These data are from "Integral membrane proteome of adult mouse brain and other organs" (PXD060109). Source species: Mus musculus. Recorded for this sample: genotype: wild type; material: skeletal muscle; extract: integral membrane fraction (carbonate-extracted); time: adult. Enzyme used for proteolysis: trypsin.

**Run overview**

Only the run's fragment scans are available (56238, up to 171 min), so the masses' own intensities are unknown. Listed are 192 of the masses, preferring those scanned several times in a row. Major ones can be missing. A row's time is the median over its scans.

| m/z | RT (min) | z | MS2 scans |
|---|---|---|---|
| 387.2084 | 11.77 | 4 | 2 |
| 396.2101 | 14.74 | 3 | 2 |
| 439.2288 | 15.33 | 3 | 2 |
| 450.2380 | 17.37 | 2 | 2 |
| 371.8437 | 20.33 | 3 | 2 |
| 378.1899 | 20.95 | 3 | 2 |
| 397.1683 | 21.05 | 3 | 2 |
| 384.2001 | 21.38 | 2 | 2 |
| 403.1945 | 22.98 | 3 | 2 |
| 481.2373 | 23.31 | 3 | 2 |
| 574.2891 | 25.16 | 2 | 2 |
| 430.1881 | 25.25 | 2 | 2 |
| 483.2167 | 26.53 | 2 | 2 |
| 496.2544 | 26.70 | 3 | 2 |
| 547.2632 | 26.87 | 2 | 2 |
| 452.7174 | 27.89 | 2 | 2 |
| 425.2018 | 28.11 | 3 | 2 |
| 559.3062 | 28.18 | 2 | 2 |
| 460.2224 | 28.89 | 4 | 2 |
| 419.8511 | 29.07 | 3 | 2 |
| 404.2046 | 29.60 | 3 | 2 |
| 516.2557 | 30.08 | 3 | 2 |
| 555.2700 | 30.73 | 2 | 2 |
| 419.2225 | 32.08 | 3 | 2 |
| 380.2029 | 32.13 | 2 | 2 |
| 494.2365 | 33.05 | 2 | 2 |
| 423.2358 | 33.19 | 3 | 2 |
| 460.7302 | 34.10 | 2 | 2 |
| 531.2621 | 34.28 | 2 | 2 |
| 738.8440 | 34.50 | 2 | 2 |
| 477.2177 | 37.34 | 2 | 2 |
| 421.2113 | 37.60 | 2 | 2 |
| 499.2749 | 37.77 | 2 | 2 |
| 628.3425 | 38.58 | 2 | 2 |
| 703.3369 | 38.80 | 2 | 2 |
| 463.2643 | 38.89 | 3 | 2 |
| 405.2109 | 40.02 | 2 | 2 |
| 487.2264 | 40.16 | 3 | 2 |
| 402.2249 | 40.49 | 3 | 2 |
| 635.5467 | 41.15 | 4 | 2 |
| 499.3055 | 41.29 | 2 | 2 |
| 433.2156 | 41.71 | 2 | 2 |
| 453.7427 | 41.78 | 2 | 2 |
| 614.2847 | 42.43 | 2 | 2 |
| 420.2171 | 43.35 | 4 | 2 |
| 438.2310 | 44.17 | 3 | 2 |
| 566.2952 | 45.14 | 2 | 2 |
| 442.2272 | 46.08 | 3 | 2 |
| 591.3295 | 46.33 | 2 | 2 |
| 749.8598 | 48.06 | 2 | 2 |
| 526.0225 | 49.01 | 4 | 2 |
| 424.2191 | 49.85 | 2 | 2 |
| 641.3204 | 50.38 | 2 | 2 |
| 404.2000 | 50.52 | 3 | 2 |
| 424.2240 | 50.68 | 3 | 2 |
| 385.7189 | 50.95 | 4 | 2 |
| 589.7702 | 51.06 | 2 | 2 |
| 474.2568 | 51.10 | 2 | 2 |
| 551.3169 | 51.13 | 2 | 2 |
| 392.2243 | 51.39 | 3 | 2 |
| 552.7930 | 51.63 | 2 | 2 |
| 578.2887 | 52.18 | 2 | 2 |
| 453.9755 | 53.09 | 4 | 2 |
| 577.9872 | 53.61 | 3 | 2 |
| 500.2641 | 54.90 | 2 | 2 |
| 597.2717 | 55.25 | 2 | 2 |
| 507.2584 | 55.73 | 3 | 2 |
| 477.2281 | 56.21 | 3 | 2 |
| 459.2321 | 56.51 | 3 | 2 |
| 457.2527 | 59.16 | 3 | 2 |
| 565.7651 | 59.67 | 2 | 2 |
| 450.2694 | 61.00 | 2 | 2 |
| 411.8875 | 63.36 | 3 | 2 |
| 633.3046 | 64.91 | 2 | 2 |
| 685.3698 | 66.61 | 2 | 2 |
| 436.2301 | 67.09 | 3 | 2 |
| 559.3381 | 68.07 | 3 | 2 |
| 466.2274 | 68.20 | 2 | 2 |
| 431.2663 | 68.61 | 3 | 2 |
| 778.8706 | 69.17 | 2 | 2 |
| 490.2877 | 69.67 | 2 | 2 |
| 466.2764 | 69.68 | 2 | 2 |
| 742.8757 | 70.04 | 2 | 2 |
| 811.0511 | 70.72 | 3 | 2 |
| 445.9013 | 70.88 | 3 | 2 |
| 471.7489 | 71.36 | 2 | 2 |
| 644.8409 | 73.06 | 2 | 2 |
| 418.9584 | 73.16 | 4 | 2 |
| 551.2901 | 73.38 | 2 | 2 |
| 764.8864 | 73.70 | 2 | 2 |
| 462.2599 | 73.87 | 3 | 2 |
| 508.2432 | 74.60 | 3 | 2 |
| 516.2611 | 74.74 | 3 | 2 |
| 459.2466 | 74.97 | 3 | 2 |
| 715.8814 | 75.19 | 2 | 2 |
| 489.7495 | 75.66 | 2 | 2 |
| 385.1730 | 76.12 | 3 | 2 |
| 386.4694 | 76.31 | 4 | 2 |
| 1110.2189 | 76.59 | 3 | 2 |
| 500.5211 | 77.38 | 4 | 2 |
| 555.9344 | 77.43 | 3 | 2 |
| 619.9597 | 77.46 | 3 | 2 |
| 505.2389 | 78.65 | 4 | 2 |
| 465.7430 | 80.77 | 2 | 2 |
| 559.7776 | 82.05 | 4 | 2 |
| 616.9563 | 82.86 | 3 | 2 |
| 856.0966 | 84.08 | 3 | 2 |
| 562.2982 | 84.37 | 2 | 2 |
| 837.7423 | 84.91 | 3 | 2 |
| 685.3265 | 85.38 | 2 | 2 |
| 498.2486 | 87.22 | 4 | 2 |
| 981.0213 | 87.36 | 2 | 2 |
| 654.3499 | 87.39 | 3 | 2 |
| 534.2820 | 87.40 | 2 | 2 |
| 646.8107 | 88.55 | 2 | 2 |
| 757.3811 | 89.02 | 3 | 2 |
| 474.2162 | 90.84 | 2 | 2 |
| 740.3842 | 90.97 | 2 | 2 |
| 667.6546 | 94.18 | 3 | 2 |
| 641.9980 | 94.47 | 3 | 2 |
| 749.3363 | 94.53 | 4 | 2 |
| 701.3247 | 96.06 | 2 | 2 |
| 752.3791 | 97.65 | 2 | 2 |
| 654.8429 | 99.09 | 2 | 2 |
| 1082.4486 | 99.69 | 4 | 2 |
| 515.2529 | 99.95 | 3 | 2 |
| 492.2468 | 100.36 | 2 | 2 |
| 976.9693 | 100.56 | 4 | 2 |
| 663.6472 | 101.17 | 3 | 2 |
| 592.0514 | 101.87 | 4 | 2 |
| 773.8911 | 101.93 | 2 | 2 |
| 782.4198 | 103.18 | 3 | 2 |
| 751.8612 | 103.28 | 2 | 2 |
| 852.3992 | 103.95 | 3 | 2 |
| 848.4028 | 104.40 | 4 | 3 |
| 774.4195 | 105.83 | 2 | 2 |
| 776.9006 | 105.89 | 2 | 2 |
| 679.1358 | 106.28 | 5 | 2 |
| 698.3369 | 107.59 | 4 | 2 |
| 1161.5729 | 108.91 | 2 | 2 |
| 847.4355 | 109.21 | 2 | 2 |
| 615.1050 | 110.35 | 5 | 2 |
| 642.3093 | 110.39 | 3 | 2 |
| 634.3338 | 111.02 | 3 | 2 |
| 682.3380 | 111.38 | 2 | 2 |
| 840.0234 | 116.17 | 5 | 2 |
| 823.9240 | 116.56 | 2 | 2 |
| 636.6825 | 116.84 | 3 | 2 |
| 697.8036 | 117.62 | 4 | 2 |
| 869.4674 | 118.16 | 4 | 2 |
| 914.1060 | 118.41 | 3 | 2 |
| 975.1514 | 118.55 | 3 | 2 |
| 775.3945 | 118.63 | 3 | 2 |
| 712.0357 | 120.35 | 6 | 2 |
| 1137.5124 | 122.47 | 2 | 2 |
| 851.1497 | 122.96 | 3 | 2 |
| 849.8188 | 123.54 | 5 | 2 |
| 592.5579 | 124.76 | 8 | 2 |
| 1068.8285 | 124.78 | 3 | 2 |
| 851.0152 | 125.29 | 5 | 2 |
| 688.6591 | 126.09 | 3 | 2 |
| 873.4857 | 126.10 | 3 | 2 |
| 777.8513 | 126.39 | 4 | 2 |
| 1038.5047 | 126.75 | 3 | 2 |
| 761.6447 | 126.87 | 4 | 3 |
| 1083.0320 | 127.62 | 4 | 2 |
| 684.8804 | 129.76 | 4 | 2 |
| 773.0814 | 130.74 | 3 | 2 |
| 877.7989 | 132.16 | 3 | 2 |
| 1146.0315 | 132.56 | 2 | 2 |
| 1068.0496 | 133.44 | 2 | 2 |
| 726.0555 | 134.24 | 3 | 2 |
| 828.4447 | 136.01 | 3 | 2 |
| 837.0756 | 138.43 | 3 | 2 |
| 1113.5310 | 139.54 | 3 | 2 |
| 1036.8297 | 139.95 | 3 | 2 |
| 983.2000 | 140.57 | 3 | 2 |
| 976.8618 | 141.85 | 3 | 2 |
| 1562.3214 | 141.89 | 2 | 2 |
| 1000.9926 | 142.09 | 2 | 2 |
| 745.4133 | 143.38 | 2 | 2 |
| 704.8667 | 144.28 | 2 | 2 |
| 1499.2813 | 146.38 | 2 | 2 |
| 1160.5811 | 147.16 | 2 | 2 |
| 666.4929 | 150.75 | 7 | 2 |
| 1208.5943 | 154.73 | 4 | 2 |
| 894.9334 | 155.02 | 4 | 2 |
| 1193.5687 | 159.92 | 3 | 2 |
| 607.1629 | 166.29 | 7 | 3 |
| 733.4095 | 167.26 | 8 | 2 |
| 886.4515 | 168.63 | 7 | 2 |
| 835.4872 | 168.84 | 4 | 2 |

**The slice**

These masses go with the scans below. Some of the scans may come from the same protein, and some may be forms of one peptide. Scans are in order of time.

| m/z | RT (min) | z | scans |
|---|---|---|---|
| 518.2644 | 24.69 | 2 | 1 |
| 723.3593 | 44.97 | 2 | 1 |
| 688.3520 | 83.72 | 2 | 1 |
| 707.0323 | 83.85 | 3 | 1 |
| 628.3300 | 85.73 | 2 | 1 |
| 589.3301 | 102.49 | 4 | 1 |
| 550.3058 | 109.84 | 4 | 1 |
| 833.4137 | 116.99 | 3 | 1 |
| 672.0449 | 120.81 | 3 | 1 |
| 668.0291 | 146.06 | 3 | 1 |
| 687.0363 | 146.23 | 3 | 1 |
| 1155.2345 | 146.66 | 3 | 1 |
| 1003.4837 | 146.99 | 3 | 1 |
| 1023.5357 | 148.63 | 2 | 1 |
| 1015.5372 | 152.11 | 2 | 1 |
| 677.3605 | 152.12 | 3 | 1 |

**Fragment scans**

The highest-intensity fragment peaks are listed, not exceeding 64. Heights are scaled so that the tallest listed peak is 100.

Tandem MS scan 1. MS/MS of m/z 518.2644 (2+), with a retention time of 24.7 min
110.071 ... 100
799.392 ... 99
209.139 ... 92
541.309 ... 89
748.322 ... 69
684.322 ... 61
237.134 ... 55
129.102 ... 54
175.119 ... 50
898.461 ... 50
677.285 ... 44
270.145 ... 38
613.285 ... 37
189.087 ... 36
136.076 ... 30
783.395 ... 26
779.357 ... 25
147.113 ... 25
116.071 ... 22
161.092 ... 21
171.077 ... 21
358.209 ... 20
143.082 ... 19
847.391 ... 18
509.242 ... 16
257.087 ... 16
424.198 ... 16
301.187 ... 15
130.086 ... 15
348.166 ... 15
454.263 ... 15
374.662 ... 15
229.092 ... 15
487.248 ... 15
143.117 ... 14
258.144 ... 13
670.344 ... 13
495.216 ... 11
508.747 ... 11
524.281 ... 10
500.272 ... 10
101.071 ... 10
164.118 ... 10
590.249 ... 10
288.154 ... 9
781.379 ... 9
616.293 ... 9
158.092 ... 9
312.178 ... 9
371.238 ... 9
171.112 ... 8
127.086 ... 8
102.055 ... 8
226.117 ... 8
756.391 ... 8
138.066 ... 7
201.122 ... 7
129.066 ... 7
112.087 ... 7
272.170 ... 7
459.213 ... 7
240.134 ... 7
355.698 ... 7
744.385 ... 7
Matched peaks:
102.055	immonium E
110.071	immonium H
112.087	immonium R-NH3
158.092	y1-NH3+
175.119	y1+
209.139	a2+
237.134	b2+
270.145	PTA internal
348.166	b3-H2O+
495.216	b4+
524.281	y5-NH3+
541.309	y5+
670.344	y6+
781.379	y7-H2O+
799.392	y7+
898.461	y8+
ID: HVEEPPTAR
ID confidence: 0.99

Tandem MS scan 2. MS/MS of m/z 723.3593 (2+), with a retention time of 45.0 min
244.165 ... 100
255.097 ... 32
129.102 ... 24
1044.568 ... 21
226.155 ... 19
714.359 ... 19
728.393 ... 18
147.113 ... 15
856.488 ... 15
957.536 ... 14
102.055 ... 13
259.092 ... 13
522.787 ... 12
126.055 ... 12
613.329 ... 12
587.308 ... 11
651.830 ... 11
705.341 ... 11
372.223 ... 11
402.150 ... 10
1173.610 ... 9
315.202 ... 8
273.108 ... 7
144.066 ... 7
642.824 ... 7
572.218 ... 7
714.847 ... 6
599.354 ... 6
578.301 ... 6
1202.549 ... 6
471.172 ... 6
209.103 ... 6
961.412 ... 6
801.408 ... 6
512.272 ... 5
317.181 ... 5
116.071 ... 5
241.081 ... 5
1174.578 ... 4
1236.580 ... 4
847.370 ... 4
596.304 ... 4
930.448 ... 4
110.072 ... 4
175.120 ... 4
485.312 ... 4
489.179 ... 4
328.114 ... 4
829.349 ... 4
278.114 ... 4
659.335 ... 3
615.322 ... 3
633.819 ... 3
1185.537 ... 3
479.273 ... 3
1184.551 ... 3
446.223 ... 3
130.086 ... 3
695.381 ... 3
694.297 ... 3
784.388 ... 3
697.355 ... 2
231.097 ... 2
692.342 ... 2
Matched peaks:
102.055	immonium E
116.071	a1+
129.102	y1-H2O+
130.086	y1-NH3+
144.066	b1+
147.113	y1+
226.155	y2-H2O+
231.097	EE-CO internal
241.081	EE-H2O internal
244.165	y2+
255.097	b2-H2O+
259.092	EE internal
273.108	b2+
315.202	y3+
317.181	STK internal
372.223	y4+
402.150	b3+
446.223	ESTK internal
471.172	b4-H2O+
479.273	y9++
485.312	y5+
489.179	b4+
522.787	y10++
572.218	b5-H2O+
578.301	y11-H2O++
587.308	y11++
599.354	y6+
642.824	y12-H2O++
651.830	y12++
714.359	p-H2O++
714.847	p-NH3++
728.393	y7+
829.349	b7-H2O+
847.370	b7+
856.488	y8+
957.536	y9+
961.412	b8+
1044.568	y10+
1173.610	y11+
1184.551	b11-H2O+
1202.549	b11+
ID: (ac)-TEESTKENLGAPK
ID confidence: 0.99

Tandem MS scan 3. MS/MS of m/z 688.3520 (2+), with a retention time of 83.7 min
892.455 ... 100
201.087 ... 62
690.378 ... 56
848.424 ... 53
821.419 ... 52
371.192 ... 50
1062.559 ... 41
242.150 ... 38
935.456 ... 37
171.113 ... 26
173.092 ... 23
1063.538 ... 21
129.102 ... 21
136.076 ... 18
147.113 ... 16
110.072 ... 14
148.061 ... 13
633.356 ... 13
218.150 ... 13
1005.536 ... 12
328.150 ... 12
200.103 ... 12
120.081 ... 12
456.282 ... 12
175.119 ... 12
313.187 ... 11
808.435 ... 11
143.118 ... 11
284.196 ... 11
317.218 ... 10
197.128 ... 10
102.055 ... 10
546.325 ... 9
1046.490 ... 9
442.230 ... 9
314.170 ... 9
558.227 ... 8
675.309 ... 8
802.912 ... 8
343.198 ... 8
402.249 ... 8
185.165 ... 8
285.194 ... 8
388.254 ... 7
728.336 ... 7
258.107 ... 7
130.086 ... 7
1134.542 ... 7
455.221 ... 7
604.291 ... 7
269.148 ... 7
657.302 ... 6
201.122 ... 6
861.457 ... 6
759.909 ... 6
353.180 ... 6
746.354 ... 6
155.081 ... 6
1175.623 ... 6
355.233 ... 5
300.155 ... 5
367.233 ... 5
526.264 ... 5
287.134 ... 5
Matched peaks:
120.081	immonium F
143.118	a2+
171.113	b2+
175.119	y1+
200.103	GAA internal
242.150	b3+
285.194	a4+
287.134	AQS internal
313.187	b4+
402.249	y3+
848.424	y7+
935.456	y8+
1046.490	y9-NH3+
ID: LGAAQSPFSDLNR
ID confidence: 0.99
Further peaks fit a co-eluting peptide: AEIGIAMGSGTAVAK [z=2] - y1+ 147.113, b2+ 201.087, y2+ 218.150, b3+ 314.170, y3+ 317.218, b4+ 371.192, y4+ 388.254, y6+ 546.325, y7+ 633.356, y8+ 690.378, y9+ 821.419, y10+ 892.455, y11+ 1005.536, y12+ 1062.559

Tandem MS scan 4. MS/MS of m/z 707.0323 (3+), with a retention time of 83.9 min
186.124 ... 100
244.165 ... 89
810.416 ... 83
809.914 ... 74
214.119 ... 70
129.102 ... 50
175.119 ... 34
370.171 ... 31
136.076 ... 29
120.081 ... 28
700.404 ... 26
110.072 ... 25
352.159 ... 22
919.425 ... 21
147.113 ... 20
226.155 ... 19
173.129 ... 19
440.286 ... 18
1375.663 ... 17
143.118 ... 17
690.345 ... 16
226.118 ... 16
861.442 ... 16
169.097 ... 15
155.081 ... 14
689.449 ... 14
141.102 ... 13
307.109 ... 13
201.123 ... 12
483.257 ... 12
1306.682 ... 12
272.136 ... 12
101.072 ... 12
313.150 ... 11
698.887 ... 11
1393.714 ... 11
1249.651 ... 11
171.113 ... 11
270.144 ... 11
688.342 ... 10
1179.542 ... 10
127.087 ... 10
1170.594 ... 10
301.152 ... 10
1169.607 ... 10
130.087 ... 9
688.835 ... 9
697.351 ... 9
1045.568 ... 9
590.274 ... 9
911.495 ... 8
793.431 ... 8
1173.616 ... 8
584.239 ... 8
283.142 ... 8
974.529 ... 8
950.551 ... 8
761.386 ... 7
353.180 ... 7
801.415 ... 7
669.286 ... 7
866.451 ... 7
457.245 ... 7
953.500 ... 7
Matched peaks:
110.072	immonium H
127.087	PG-CO internal
129.102	y1-H2O+
130.087	y1-NH3+
136.076	immonium Y
147.113	y1+
155.081	PG internal
173.129	SL-CO internal
186.124	a2+
201.123	SL internal
214.119	b2+
226.118	PGA internal
226.155	y2-H2O+
244.165	y2+
283.142	b3-H2O+
301.152	b3+
313.150	PGAS internal
370.171	b4-H2O+
440.286	y4+
457.245	PYPV internal
483.257	b5-H2O+
697.351	y13++
700.404	y6+
761.386	y15++
809.914	y16++
810.416	y16++ 13C
866.451	y17++
950.551	y8+
953.500	y19++
1249.651	y11+
1306.682	y12+
1393.714	y13+
ID: NVSSLPGASGPSDLHPYPVPK
ID confidence: 0.99

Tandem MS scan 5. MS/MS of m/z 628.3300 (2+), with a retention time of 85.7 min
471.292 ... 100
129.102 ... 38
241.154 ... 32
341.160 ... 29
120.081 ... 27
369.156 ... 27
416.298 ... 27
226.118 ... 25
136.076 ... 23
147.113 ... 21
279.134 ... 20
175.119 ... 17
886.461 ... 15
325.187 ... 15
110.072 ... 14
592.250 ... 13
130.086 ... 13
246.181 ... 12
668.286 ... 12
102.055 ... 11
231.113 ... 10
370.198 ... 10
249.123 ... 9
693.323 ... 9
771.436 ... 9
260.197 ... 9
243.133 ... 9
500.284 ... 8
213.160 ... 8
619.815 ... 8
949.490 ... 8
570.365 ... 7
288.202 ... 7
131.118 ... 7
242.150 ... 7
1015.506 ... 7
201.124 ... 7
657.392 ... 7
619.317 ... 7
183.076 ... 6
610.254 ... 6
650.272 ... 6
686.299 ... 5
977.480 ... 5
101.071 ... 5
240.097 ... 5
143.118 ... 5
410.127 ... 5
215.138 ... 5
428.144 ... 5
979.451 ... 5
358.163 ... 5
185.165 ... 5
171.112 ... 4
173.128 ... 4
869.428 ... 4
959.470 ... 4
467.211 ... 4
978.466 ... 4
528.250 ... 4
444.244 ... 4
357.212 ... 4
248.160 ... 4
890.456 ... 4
Matched peaks:
101.071	immonium Q
102.055	immonium E
129.102	y1-H2O+
130.086	y1-NH3+
147.113	y1+
213.160	a2+
241.154	b2+
246.181	y2+
325.187	VPQ internal
357.212	y3-NH3+
358.163	LED internal
370.198	b3+
467.211	b4-H2O+
471.292	y4+
570.365	y5+
619.815	p-NH3++
657.392	y6+
668.286	b6-H2O+
686.299	b6+
771.436	y7+
869.428	y8-NH3+
886.461	y8+
1015.506	y9+
ID: (fo)-VLEDNSVPQVK
ID confidence: 0.90

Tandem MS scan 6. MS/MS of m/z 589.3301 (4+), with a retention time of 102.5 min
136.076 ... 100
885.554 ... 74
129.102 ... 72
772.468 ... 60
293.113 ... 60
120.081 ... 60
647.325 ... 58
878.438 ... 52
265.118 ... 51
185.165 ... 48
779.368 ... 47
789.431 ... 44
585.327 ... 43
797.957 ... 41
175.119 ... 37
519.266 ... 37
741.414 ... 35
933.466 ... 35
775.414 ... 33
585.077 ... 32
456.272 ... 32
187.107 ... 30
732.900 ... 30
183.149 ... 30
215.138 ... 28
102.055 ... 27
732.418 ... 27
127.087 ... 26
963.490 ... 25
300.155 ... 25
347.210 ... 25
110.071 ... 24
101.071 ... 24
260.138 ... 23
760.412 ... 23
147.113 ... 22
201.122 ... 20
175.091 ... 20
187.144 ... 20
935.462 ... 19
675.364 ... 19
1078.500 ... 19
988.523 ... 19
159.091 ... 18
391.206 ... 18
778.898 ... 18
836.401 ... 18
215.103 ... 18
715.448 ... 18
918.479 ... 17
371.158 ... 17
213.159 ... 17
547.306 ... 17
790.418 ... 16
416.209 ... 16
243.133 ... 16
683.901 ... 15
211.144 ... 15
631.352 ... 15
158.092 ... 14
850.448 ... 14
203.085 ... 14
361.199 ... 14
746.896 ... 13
Matched peaks:
101.071	immonium Q
102.055	immonium E
136.076	immonium Y
158.092	y1-NH3+
175.119	y1+
260.138	b4++
347.210	y8+++
391.206	b3+
456.272	y11+++
519.266	b4+
585.077	p-NH3++++
585.327	p-NH3++++ 13C
647.325	b5+
683.901	y11++
732.418	a6+
732.900	y12-NH3++
741.414	y12++
760.412	b6+
797.957	y13++
988.523	b8+
ID: RAYQQILDVLDENRRPVLR
ID confidence: 0.90

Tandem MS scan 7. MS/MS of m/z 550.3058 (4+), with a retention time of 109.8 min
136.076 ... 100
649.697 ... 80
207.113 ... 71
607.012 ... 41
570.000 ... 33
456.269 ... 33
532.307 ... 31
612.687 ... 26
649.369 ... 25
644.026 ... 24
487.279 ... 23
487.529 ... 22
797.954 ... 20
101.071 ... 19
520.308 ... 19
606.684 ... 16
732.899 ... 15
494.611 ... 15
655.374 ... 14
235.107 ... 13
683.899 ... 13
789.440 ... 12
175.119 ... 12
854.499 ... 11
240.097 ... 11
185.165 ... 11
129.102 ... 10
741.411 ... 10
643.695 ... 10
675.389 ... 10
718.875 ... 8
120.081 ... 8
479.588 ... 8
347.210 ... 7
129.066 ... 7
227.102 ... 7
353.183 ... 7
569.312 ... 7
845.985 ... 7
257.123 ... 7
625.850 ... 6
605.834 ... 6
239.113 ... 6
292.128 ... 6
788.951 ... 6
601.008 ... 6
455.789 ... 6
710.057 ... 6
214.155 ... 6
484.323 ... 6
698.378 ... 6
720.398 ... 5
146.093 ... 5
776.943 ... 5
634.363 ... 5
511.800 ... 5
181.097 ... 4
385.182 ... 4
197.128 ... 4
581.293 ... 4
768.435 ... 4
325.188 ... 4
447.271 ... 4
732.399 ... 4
Compared with scan 6, the neutral mass is about 156.10 Da lighter. Shared peaks include scan 6's y1+, y8+++, y11++, y11+++, y12++ and y13++. Moved by the same mass: that scan's b3+ to 235.107 (b2+ here).
Matched peaks:
101.071	immonium Q
136.076	immonium Y
175.119	y1+
197.128	PV internal
207.113	a2+
235.107	b2+
257.123	QQ internal
292.128	YQ internal
347.210	y8+++
447.271	y7-NH3++
455.789	y7++
456.269	y11+++
484.323	y4+
494.611	y12+++
511.800	y8-NH3++
520.308	y8++
532.307	y13+++
569.312	y9-NH3++
570.000	y14+++
612.687	y15+++
625.850	y10-NH3++
634.363	y10++
655.374	y16+++
675.389	y11-NH3++
683.899	y11++
732.399	y12-H2O++
732.899	y12-NH3++
741.411	y12++
788.951	y13-H2O++
789.440	y13-NH3++
797.954	y13++
845.985	y14-NH3++
854.499	y14++
ID: AYQQILDVLDENRRPVLR
ID confidence: 0.99

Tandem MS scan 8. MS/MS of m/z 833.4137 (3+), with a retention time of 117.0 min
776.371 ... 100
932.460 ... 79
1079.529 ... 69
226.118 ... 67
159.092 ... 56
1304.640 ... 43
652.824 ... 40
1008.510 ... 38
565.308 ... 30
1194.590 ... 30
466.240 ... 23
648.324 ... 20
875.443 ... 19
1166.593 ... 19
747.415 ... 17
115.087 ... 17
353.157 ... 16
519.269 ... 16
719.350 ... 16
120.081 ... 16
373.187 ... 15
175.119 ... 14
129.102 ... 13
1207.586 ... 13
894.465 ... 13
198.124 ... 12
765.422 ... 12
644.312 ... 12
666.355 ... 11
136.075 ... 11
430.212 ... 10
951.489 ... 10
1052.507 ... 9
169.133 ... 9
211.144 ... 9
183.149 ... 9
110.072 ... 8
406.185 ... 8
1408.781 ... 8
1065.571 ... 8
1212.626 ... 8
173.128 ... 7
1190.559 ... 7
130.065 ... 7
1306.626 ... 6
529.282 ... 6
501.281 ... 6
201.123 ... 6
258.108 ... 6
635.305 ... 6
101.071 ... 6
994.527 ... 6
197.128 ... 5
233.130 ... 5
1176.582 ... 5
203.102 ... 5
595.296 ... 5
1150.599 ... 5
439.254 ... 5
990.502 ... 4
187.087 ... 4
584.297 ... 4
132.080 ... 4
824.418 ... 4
Matched peaks:
101.071	immonium Q
110.072	immonium H
120.081	immonium F
159.092	immonium W
173.128	VT-CO internal
175.119	y1+
198.124	PQ-CO internal
201.123	VT internal
226.118	PQ internal
258.108	GAE internal
353.157	b3+
373.187	PQF internal
406.185	y3+
466.240	b4+
519.269	y4+
565.308	b5+
595.296	y11-H2O++
644.312	y12-NH3++
652.824	y12++
666.355	b6+
719.350	y6+
747.415	b7-H2O+
765.422	b7+
776.371	y7+
875.443	y8+
894.465	b8+
932.460	y9+
951.489	b9+
1008.510	b10+
1079.529	y10+
1166.593	a11+
1176.582	b11-H2O+
1190.559	y11-NH3+
1194.590	b11+
1207.586	y11+
1304.640	y12+
ID: TNHLVTVEGGWPQFGVGAEIC(cam)AR
ID confidence: 0.99

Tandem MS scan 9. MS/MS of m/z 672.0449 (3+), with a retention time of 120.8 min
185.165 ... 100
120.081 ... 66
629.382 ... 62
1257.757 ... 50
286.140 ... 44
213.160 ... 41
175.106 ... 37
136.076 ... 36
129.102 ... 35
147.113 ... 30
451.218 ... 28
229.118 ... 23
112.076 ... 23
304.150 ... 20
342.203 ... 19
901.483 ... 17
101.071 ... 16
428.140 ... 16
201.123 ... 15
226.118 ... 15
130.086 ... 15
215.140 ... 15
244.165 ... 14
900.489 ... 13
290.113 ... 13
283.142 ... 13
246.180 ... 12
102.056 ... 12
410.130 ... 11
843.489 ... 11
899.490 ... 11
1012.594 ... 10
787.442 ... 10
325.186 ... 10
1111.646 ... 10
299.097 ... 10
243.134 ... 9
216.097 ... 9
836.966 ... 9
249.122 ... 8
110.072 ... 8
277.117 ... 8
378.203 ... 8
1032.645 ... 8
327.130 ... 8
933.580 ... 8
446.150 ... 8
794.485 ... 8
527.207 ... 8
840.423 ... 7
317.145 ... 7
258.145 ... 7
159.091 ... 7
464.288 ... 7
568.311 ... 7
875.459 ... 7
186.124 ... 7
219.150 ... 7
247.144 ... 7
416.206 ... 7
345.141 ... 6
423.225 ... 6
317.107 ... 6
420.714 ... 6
Matched peaks:
101.071	immonium Q
102.056	immonium E
120.081	immonium F
129.102	y1-H2O+
130.086	y1-NH3+
147.113	y1+
185.165	a2+
201.123	DI-CO internal
213.160	b2+
215.140	LE-CO internal
226.118	PQ internal
229.118	DI internal
243.134	LE internal
246.180	y2+
299.097	DNS-H2O internal
317.107	DNS internal
325.186	VPQ internal
342.203	b3+
446.150	EDNS internal
464.288	y4+
568.311	PQVKD internal
629.382	y11++
836.966	y15++
901.483	y16++
933.580	y8+
1032.645	y9+
1257.757	y11+
ID: VLEDNSVPQVKDIIFAVK
ID confidence: 0.90

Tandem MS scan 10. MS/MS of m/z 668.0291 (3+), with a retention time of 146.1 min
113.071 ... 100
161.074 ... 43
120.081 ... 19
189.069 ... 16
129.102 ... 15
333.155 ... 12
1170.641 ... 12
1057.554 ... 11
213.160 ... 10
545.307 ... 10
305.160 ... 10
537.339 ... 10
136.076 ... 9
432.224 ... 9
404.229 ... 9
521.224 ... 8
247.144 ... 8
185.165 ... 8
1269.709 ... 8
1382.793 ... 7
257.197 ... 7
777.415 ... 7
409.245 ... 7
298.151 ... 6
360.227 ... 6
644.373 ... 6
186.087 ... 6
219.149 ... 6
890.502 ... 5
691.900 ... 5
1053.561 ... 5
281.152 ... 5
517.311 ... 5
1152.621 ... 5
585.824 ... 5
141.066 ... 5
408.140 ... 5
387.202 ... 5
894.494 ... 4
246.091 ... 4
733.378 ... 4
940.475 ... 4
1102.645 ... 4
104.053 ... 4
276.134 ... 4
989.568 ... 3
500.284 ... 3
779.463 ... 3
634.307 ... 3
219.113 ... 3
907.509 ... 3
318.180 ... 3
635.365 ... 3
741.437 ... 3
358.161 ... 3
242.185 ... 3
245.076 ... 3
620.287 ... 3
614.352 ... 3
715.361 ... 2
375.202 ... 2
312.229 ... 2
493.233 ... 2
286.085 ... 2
Matched peaks:
104.053	immonium M
120.081	immonium F
136.076	immonium Y
161.074	a2+
186.087	GGA internal
189.069	b2+
246.091	b3+
276.134	GAF internal
281.152	y2+
312.229	VLV internal
318.180	AFV internal
333.155	GGAF internal
358.161	DEI internal
360.227	FVL internal
375.202	GAFV internal
408.140	YDE internal
409.245	y3+
521.224	LYDE internal
537.339	y4+
585.824	y9++
620.287	b7+
635.365	y10++
691.900	y11++
715.361	b8-H2O+
741.437	y12++
779.463	y6+
894.494	y7+
907.509	y16++
1057.554	y8+
1152.621	y9-H2O+
1170.641	y9+
1269.709	y10+
1382.793	y11+
ID: GMGGAFVLVLYDEIKKYV
ID confidence: 0.99

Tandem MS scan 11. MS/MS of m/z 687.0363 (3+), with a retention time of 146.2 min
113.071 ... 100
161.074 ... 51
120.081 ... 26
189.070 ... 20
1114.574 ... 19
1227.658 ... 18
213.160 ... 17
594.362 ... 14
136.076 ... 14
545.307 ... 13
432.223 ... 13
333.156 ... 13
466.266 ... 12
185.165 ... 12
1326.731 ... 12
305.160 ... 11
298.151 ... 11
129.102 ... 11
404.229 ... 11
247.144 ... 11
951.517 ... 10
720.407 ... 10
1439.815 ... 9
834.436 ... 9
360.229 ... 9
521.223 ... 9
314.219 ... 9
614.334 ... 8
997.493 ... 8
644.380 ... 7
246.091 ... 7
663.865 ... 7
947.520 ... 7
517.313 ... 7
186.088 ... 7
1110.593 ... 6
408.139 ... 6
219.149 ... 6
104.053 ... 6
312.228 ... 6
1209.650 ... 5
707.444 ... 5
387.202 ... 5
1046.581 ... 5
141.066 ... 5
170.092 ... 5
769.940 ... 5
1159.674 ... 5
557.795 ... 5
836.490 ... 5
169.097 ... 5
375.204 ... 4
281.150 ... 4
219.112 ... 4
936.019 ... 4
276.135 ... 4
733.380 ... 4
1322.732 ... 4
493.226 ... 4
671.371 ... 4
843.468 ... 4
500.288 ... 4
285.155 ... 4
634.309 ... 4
Compared with scan 10, the neutral mass is about 57.02 Da heavier. Shared peaks include scan 10's b2+, b3+ and y2+. Shifted by that mass: that scan's y3+ to 466.266, y4+ to 594.362, y6+ to 836.490, y7+ to 951.517, y8+ to 1114.574.
Matched peaks:
104.053	immonium M
120.081	immonium F
136.076	immonium Y
161.074	a2+
185.165	VL-CO internal
186.088	GGA internal
189.070	b2+
213.160	VL internal
219.112	AF internal
219.149	FV-CO internal
246.091	b3+
247.144	FV internal
276.135	GAF internal
281.150	y2+
312.228	VLV internal
314.219	KK(cam) internal
333.156	GGAF internal
360.229	FVL internal
375.204	GAFV internal
408.139	YDE internal
466.266	y3+
493.226	a6+
521.223	b6+
557.795	y8++
594.362	y4+
614.334	y9++
663.865	y10++
707.444	y5+
720.407	y11++
733.380	b8+
769.940	y12++
836.490	y6+
843.468	y13++
936.019	y16++
951.517	y7+
1114.574	y8+
1209.650	y9-H2O+
1227.658	y9+
1326.731	y10+
1439.815	y11+
ID: GMGGAFVLVLYDEIKK(cam)YV
ID confidence: 0.85

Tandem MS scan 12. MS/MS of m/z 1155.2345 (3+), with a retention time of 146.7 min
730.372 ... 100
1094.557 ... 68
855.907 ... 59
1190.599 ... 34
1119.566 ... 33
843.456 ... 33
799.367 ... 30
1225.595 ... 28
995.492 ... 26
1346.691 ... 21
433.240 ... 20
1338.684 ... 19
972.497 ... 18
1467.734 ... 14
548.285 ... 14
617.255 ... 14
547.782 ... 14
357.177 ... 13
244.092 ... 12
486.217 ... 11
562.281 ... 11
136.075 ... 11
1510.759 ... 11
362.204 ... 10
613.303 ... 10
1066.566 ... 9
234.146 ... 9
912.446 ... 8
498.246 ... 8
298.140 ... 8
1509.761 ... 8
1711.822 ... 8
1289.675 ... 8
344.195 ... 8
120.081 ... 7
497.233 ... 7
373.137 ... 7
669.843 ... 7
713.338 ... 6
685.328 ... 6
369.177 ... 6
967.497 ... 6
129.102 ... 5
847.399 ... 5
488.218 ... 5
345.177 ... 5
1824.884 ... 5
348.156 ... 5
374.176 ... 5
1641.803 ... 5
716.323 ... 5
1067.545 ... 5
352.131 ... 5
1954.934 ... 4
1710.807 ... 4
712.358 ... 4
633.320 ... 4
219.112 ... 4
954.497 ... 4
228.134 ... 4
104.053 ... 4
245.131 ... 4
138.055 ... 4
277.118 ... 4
Matched peaks:
104.053	immonium M
120.081	immonium F
129.102	y1-H2O+
136.075	immonium Y
219.112	AF internal
228.134	GVA internal
234.146	y2+
244.092	EN internal
245.131	ML internal
277.118	FE internal
298.140	PAE internal
344.195	y3-H2O+
345.177	y3-NH3+
348.156	AFE internal
352.131	MYG internal
357.177	y7-NH3++
362.204	y3+
369.177	PAEA internal
373.137	ENE internal
374.176	MLE internal
433.240	y4+
486.217	LENE internal
488.218	MLEN internal
497.233	PAEAQ internal
498.246	b9++
547.782	b10++
548.285	b10++ 13C
562.281	y5+
613.303	b11++
633.320	y6+
669.843	b12++
685.328	b6+
712.358	y7-H2O+
713.338	y7-NH3+
730.372	y7+
799.367	b7+
843.456	y8+
847.399	b15-NH3++
855.907	b15++
912.446	b16++
954.497	y9-H2O+
967.497	a9+
972.497	y9+
995.492	b9+
1066.566	a10+
1094.557	b10+
1119.566	y10+
1190.599	y11+
1225.595	b11+
1289.675	y12+
1338.684	b12+
1346.691	y13+
1467.734	b13+
1509.761	y14+
1510.759	y14+ 13C
1710.807	b15+
1711.822	b15+ 13C
1954.934	b17+
ID: (fo)-SAIRDNNPVVMLENELMYGVAFELPAEAQSK
ID confidence: 0.35
Other possibilities: S(fo)AIRDNNPVVMLENELMYGVAFELPAEAQSK (prob. 0.35)
Localization is not certain.

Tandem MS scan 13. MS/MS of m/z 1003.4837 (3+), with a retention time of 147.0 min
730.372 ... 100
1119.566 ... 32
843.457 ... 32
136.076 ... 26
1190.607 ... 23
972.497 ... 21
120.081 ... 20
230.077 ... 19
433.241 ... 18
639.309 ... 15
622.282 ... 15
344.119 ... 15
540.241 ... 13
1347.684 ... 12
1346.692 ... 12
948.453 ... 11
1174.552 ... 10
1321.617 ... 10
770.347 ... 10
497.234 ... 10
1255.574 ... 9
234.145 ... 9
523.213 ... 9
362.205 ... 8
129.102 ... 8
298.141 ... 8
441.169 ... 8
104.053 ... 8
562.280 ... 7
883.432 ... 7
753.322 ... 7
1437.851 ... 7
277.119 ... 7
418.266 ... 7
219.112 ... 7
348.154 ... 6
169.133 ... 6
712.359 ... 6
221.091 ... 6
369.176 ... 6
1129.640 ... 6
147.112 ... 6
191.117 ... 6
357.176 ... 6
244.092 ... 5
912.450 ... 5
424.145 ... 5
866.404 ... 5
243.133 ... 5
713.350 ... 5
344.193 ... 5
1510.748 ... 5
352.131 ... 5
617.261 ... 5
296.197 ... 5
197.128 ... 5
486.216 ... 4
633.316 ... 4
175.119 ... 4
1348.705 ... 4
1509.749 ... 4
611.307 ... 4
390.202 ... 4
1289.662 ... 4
Matched peaks:
104.053	immonium M
120.081	immonium F
129.102	y1-H2O+
136.076	immonium Y
147.112	y1+
169.133	PV-CO internal
191.117	AF-CO internal
197.128	PV internal
219.112	AF internal
221.091	YG internal
230.077	b2+
234.145	y2+
243.133	LE internal
244.092	EN internal
277.119	FE internal
296.197	PVV internal
298.141	PAE internal
344.119	b3+
344.193	y3-H2O+
348.154	AFE internal
352.131	MYG internal
357.176	y7-NH3++
362.205	y3+
369.176	PAEA internal
390.202	FEL internal
424.145	b4-NH3+
433.241	y4+
441.169	b4+
486.216	LENE internal
497.234	PAEAQ internal
523.213	b5-NH3+
540.241	b5+
562.280	y5+
622.282	b6-NH3+
633.316	y6+
639.309	b6+
712.359	y7-H2O+
713.350	y7-NH3+
730.372	y7+
753.322	b7-NH3+
770.347	b7+
843.457	y8+
866.404	b8-NH3+
883.432	b8+
972.497	y9+
1119.566	y10+
1190.607	y11+
1255.574	b11+
1289.662	y12+
1346.692	y13+
1347.684	y13+ 13C
1509.749	y14+
1510.748	y14+ 13C
ID: DNNPVVMLENELMYGVAFELPAEAQSK
ID confidence: 0.98

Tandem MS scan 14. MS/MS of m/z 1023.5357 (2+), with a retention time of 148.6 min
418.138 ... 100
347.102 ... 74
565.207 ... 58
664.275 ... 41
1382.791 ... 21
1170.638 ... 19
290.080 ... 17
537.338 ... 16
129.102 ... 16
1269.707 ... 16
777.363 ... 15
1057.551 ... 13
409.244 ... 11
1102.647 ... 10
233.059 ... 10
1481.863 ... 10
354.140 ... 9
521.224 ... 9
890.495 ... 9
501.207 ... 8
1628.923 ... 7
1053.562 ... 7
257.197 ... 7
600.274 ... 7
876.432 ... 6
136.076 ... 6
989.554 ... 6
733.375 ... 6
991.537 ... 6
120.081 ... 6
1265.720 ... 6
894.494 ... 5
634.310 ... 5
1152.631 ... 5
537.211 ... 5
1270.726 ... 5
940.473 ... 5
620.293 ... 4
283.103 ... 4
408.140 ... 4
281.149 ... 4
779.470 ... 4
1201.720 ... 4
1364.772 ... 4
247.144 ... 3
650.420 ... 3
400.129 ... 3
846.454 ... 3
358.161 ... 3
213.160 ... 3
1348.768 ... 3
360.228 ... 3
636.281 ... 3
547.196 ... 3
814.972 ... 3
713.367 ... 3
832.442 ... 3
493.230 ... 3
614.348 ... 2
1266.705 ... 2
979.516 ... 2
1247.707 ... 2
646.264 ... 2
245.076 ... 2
Relative to scan 10, this peptide measures about 43.99 Da heavier. Recurring here: that scan's y3+, y4+, y6+, y7+, y8+, y9+, y10+ and y11+. Moved by the same mass: that scan's b2+ to 233.059, b3+ to 290.080, b7+ to 664.275.
Matched peaks:
120.081	immonium F
136.076	immonium Y
213.160	VL internal
233.059	b2+
245.076	DE internal
247.144	FV internal
257.197	KK internal
281.149	y2+
283.103	b4-CH4SO+
290.080	b3+
347.102	b4+
354.140	b5-CH4SO+
358.161	DEI internal
360.228	FVL internal
400.129	b5-H2O+
408.140	YDE internal
409.244	y3+
418.138	b5+
501.207	b6-CH4SO+
521.224	LYDE internal
537.211	a6+
537.338	y4+
547.196	b6-H2O+
565.207	b6+
600.274	b7-CH4SO+
636.281	a7+
646.264	b7-H2O+
650.420	y5+
664.275	b7+
777.363	b8+
779.470	y6+
814.972	y13++
876.432	b9+
894.494	y7+
991.537	p-CH4SO++
1057.551	y8+
1152.631	y9-H2O+
1170.638	y9+
1269.707	y10+
1364.772	y11-H2O+
1382.791	y11+
1481.863	y12+
1628.923	y13+
ID: (fo)-GM(ox)GGAFVLVLYDEIKKYV
ID confidence: 0.90

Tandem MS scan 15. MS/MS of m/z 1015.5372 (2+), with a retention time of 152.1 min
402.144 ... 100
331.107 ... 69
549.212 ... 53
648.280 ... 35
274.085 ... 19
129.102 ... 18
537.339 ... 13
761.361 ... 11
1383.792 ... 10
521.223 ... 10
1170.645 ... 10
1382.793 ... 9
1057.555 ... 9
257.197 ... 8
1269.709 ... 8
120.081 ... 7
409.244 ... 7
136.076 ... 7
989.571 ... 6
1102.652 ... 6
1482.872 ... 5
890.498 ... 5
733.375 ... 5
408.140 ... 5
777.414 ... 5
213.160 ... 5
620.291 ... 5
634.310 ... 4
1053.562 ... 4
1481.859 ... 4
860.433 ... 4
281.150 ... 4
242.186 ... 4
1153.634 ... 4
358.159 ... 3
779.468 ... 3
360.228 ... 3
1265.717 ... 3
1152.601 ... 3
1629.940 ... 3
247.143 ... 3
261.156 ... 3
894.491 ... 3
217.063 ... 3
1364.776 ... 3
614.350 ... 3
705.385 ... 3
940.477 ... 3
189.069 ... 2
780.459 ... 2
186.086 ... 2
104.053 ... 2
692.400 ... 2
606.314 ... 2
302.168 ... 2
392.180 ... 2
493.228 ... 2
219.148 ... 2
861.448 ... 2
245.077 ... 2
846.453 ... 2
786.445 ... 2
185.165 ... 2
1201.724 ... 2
Relative to scan 14, this peptide measures about 16.00 Da lighter. The peaks in common include scan 14's y4+, y6+, y7+, y8+, y9+, y10+, y11+ and y12+. Moved by the same mass: that scan's b2+ to 217.063, b3+ to 274.085, b4+ to 331.107, b5+ to 402.144, b6+ to 549.212.
Matched peaks:
104.053	immonium M
120.081	immonium F
136.076	immonium Y
185.165	VL-CO internal
186.086	GGA internal
189.069	a2+
213.160	VL internal
217.063	b2+
219.148	FV-CO internal
242.186	IK internal
245.077	DE internal
247.143	FV internal
257.197	KK internal
274.085	b3+
281.150	y2+
331.107	b4+
358.159	DEI internal
360.228	FVL internal
392.180	LYD internal
402.144	b5+
408.140	YDE internal
409.244	y3+
521.223	LYDE internal
537.339	y4+
549.212	b6+
648.280	b7+
761.361	b8+
779.468	y6+
860.433	b9+
894.491	y7+
1057.555	y8+
1170.645	y9+
1269.709	y10+
1364.776	y11-H2O+
1382.793	y11+
1383.792	y11+ 13C
1481.859	y12+
1482.872	y12+ 13C
ID: (fo)-GMGGAFVLVLYDEIKKYV
ID confidence: 0.90

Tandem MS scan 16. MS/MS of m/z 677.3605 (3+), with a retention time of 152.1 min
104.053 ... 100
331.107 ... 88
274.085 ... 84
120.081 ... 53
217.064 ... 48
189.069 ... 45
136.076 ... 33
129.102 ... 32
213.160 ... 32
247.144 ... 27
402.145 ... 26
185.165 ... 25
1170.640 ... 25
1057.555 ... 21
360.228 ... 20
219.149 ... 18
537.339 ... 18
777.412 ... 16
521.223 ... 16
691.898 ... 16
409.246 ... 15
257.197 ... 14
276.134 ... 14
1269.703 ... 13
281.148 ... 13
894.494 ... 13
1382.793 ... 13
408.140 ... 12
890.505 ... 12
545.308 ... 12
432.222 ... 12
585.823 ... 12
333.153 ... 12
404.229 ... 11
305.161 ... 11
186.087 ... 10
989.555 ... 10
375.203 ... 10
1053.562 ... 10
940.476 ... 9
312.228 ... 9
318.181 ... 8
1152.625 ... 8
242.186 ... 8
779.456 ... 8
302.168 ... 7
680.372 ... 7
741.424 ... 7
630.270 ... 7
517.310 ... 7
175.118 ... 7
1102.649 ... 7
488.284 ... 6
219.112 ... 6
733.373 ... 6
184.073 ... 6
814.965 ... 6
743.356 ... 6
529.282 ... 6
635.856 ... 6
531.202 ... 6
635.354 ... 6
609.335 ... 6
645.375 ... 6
The same neutral mass as scan 15, at another charge and at about the same time. Shared peaks include that scan's y3+, y4+, y6+, y7+, y8+, y9+, y10+ and y11+.
Matched peaks:
104.053	immonium M
120.081	immonium F
136.076	immonium Y
185.165	VL-CO internal
186.087	GGA internal
189.069	a2+
213.160	VL internal
217.064	b2+
219.112	AF internal
219.149	FV-CO internal
242.186	IK internal
247.144	FV internal
257.197	KK internal
274.085	b3+
276.134	GAF internal
281.148	y2+
312.228	VLV internal
318.181	AFV internal
331.107	b4+
333.153	GGAF internal
360.228	FVL internal
375.203	GAFV internal
402.145	b5+
408.140	YDE internal
409.246	y3+
521.223	LYDE internal
529.282	y8++
531.202	b6-H2O+
537.339	y4+
585.823	y9++
630.270	b7-H2O+
635.354	y10++
635.856	y10++ 13C
691.898	y11++
741.424	y12++
743.356	b8-H2O+
779.456	y6+
814.965	y13++
894.494	y7+
1057.555	y8+
1152.625	y9-H2O+
1170.640	y9+
1269.703	y10+
1382.793	y11+
ID: (fo)-GMGGAFVLVLYDEIKKYV
ID confidence: 0.85

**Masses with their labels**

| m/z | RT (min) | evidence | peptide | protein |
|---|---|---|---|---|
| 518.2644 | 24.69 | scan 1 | HVEEPPTAR | Prr33 |
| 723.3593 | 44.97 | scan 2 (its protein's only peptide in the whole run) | (ac)-TEESTKENLGAPK | Tmem100 (rests on one peptide) |
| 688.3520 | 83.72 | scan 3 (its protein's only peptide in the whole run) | LGAAQSPFSDLNR | Fam241b (rests on one peptide) |
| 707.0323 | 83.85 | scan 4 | NVSSLPGASGPSDLHPYPVPK | Prr33 |
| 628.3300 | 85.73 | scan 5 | (fo)-VLEDNSVPQVK | Pdhb |
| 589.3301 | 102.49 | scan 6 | RAYQQILDVLDENRRPVLR | Mff |
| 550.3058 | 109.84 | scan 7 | AYQQILDVLDENRRPVLR | Mff |
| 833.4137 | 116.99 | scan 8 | TNHLVTVEGGWPQFGVGAEIC(cam)AR | Pdhb |
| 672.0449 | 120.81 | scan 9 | VLEDNSVPQVKDIIFAVK | Pdhb |
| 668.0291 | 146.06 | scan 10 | GMGGAFVLVLYDEIKKYV | Slc25a4 |
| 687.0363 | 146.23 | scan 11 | GMGGAFVLVLYDEIKK(cam)YV | Slc25a4 |
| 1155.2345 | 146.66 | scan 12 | (fo)-SAIRDNNPVVMLENELMYGVAFELPAEAQSK (only a guess) | Pdhb, if the peptide is right |
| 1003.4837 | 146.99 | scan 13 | DNNPVVMLENELMYGVAFELPAEAQSK | Pdhb |
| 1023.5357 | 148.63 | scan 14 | (fo)-GM(ox)GGAFVLVLYDEIKKYV | Slc25a4 |
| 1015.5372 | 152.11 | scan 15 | (fo)-GMGGAFVLVLYDEIKKYV | Slc25a4 |
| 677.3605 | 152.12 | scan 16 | (fo)-GMGGAFVLVLYDEIKKYV | Slc25a4 |

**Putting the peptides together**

- Scans 1 and 4: 2 peptides of Proline rich 33 (Prr33, A0A571BD03). These scans cover residues 268-276 and 283-303 of its 440 residues.
- Scans 5, 8, 9 and 13: 4 peptides of Pyruvate dehydrogenase E1 component subunit beta, mitochondrial (Pdhb, Q9D051). These scans cover residues 193-219, 286-308 and 337-354 of its 359 residues. Scan 12 may belong here too.
- Scans 6 and 7: 2 peptides of Mitochondrial fission factor (Mff, Q6PCP5). These scans cover residues 186-204 of its 291 residues.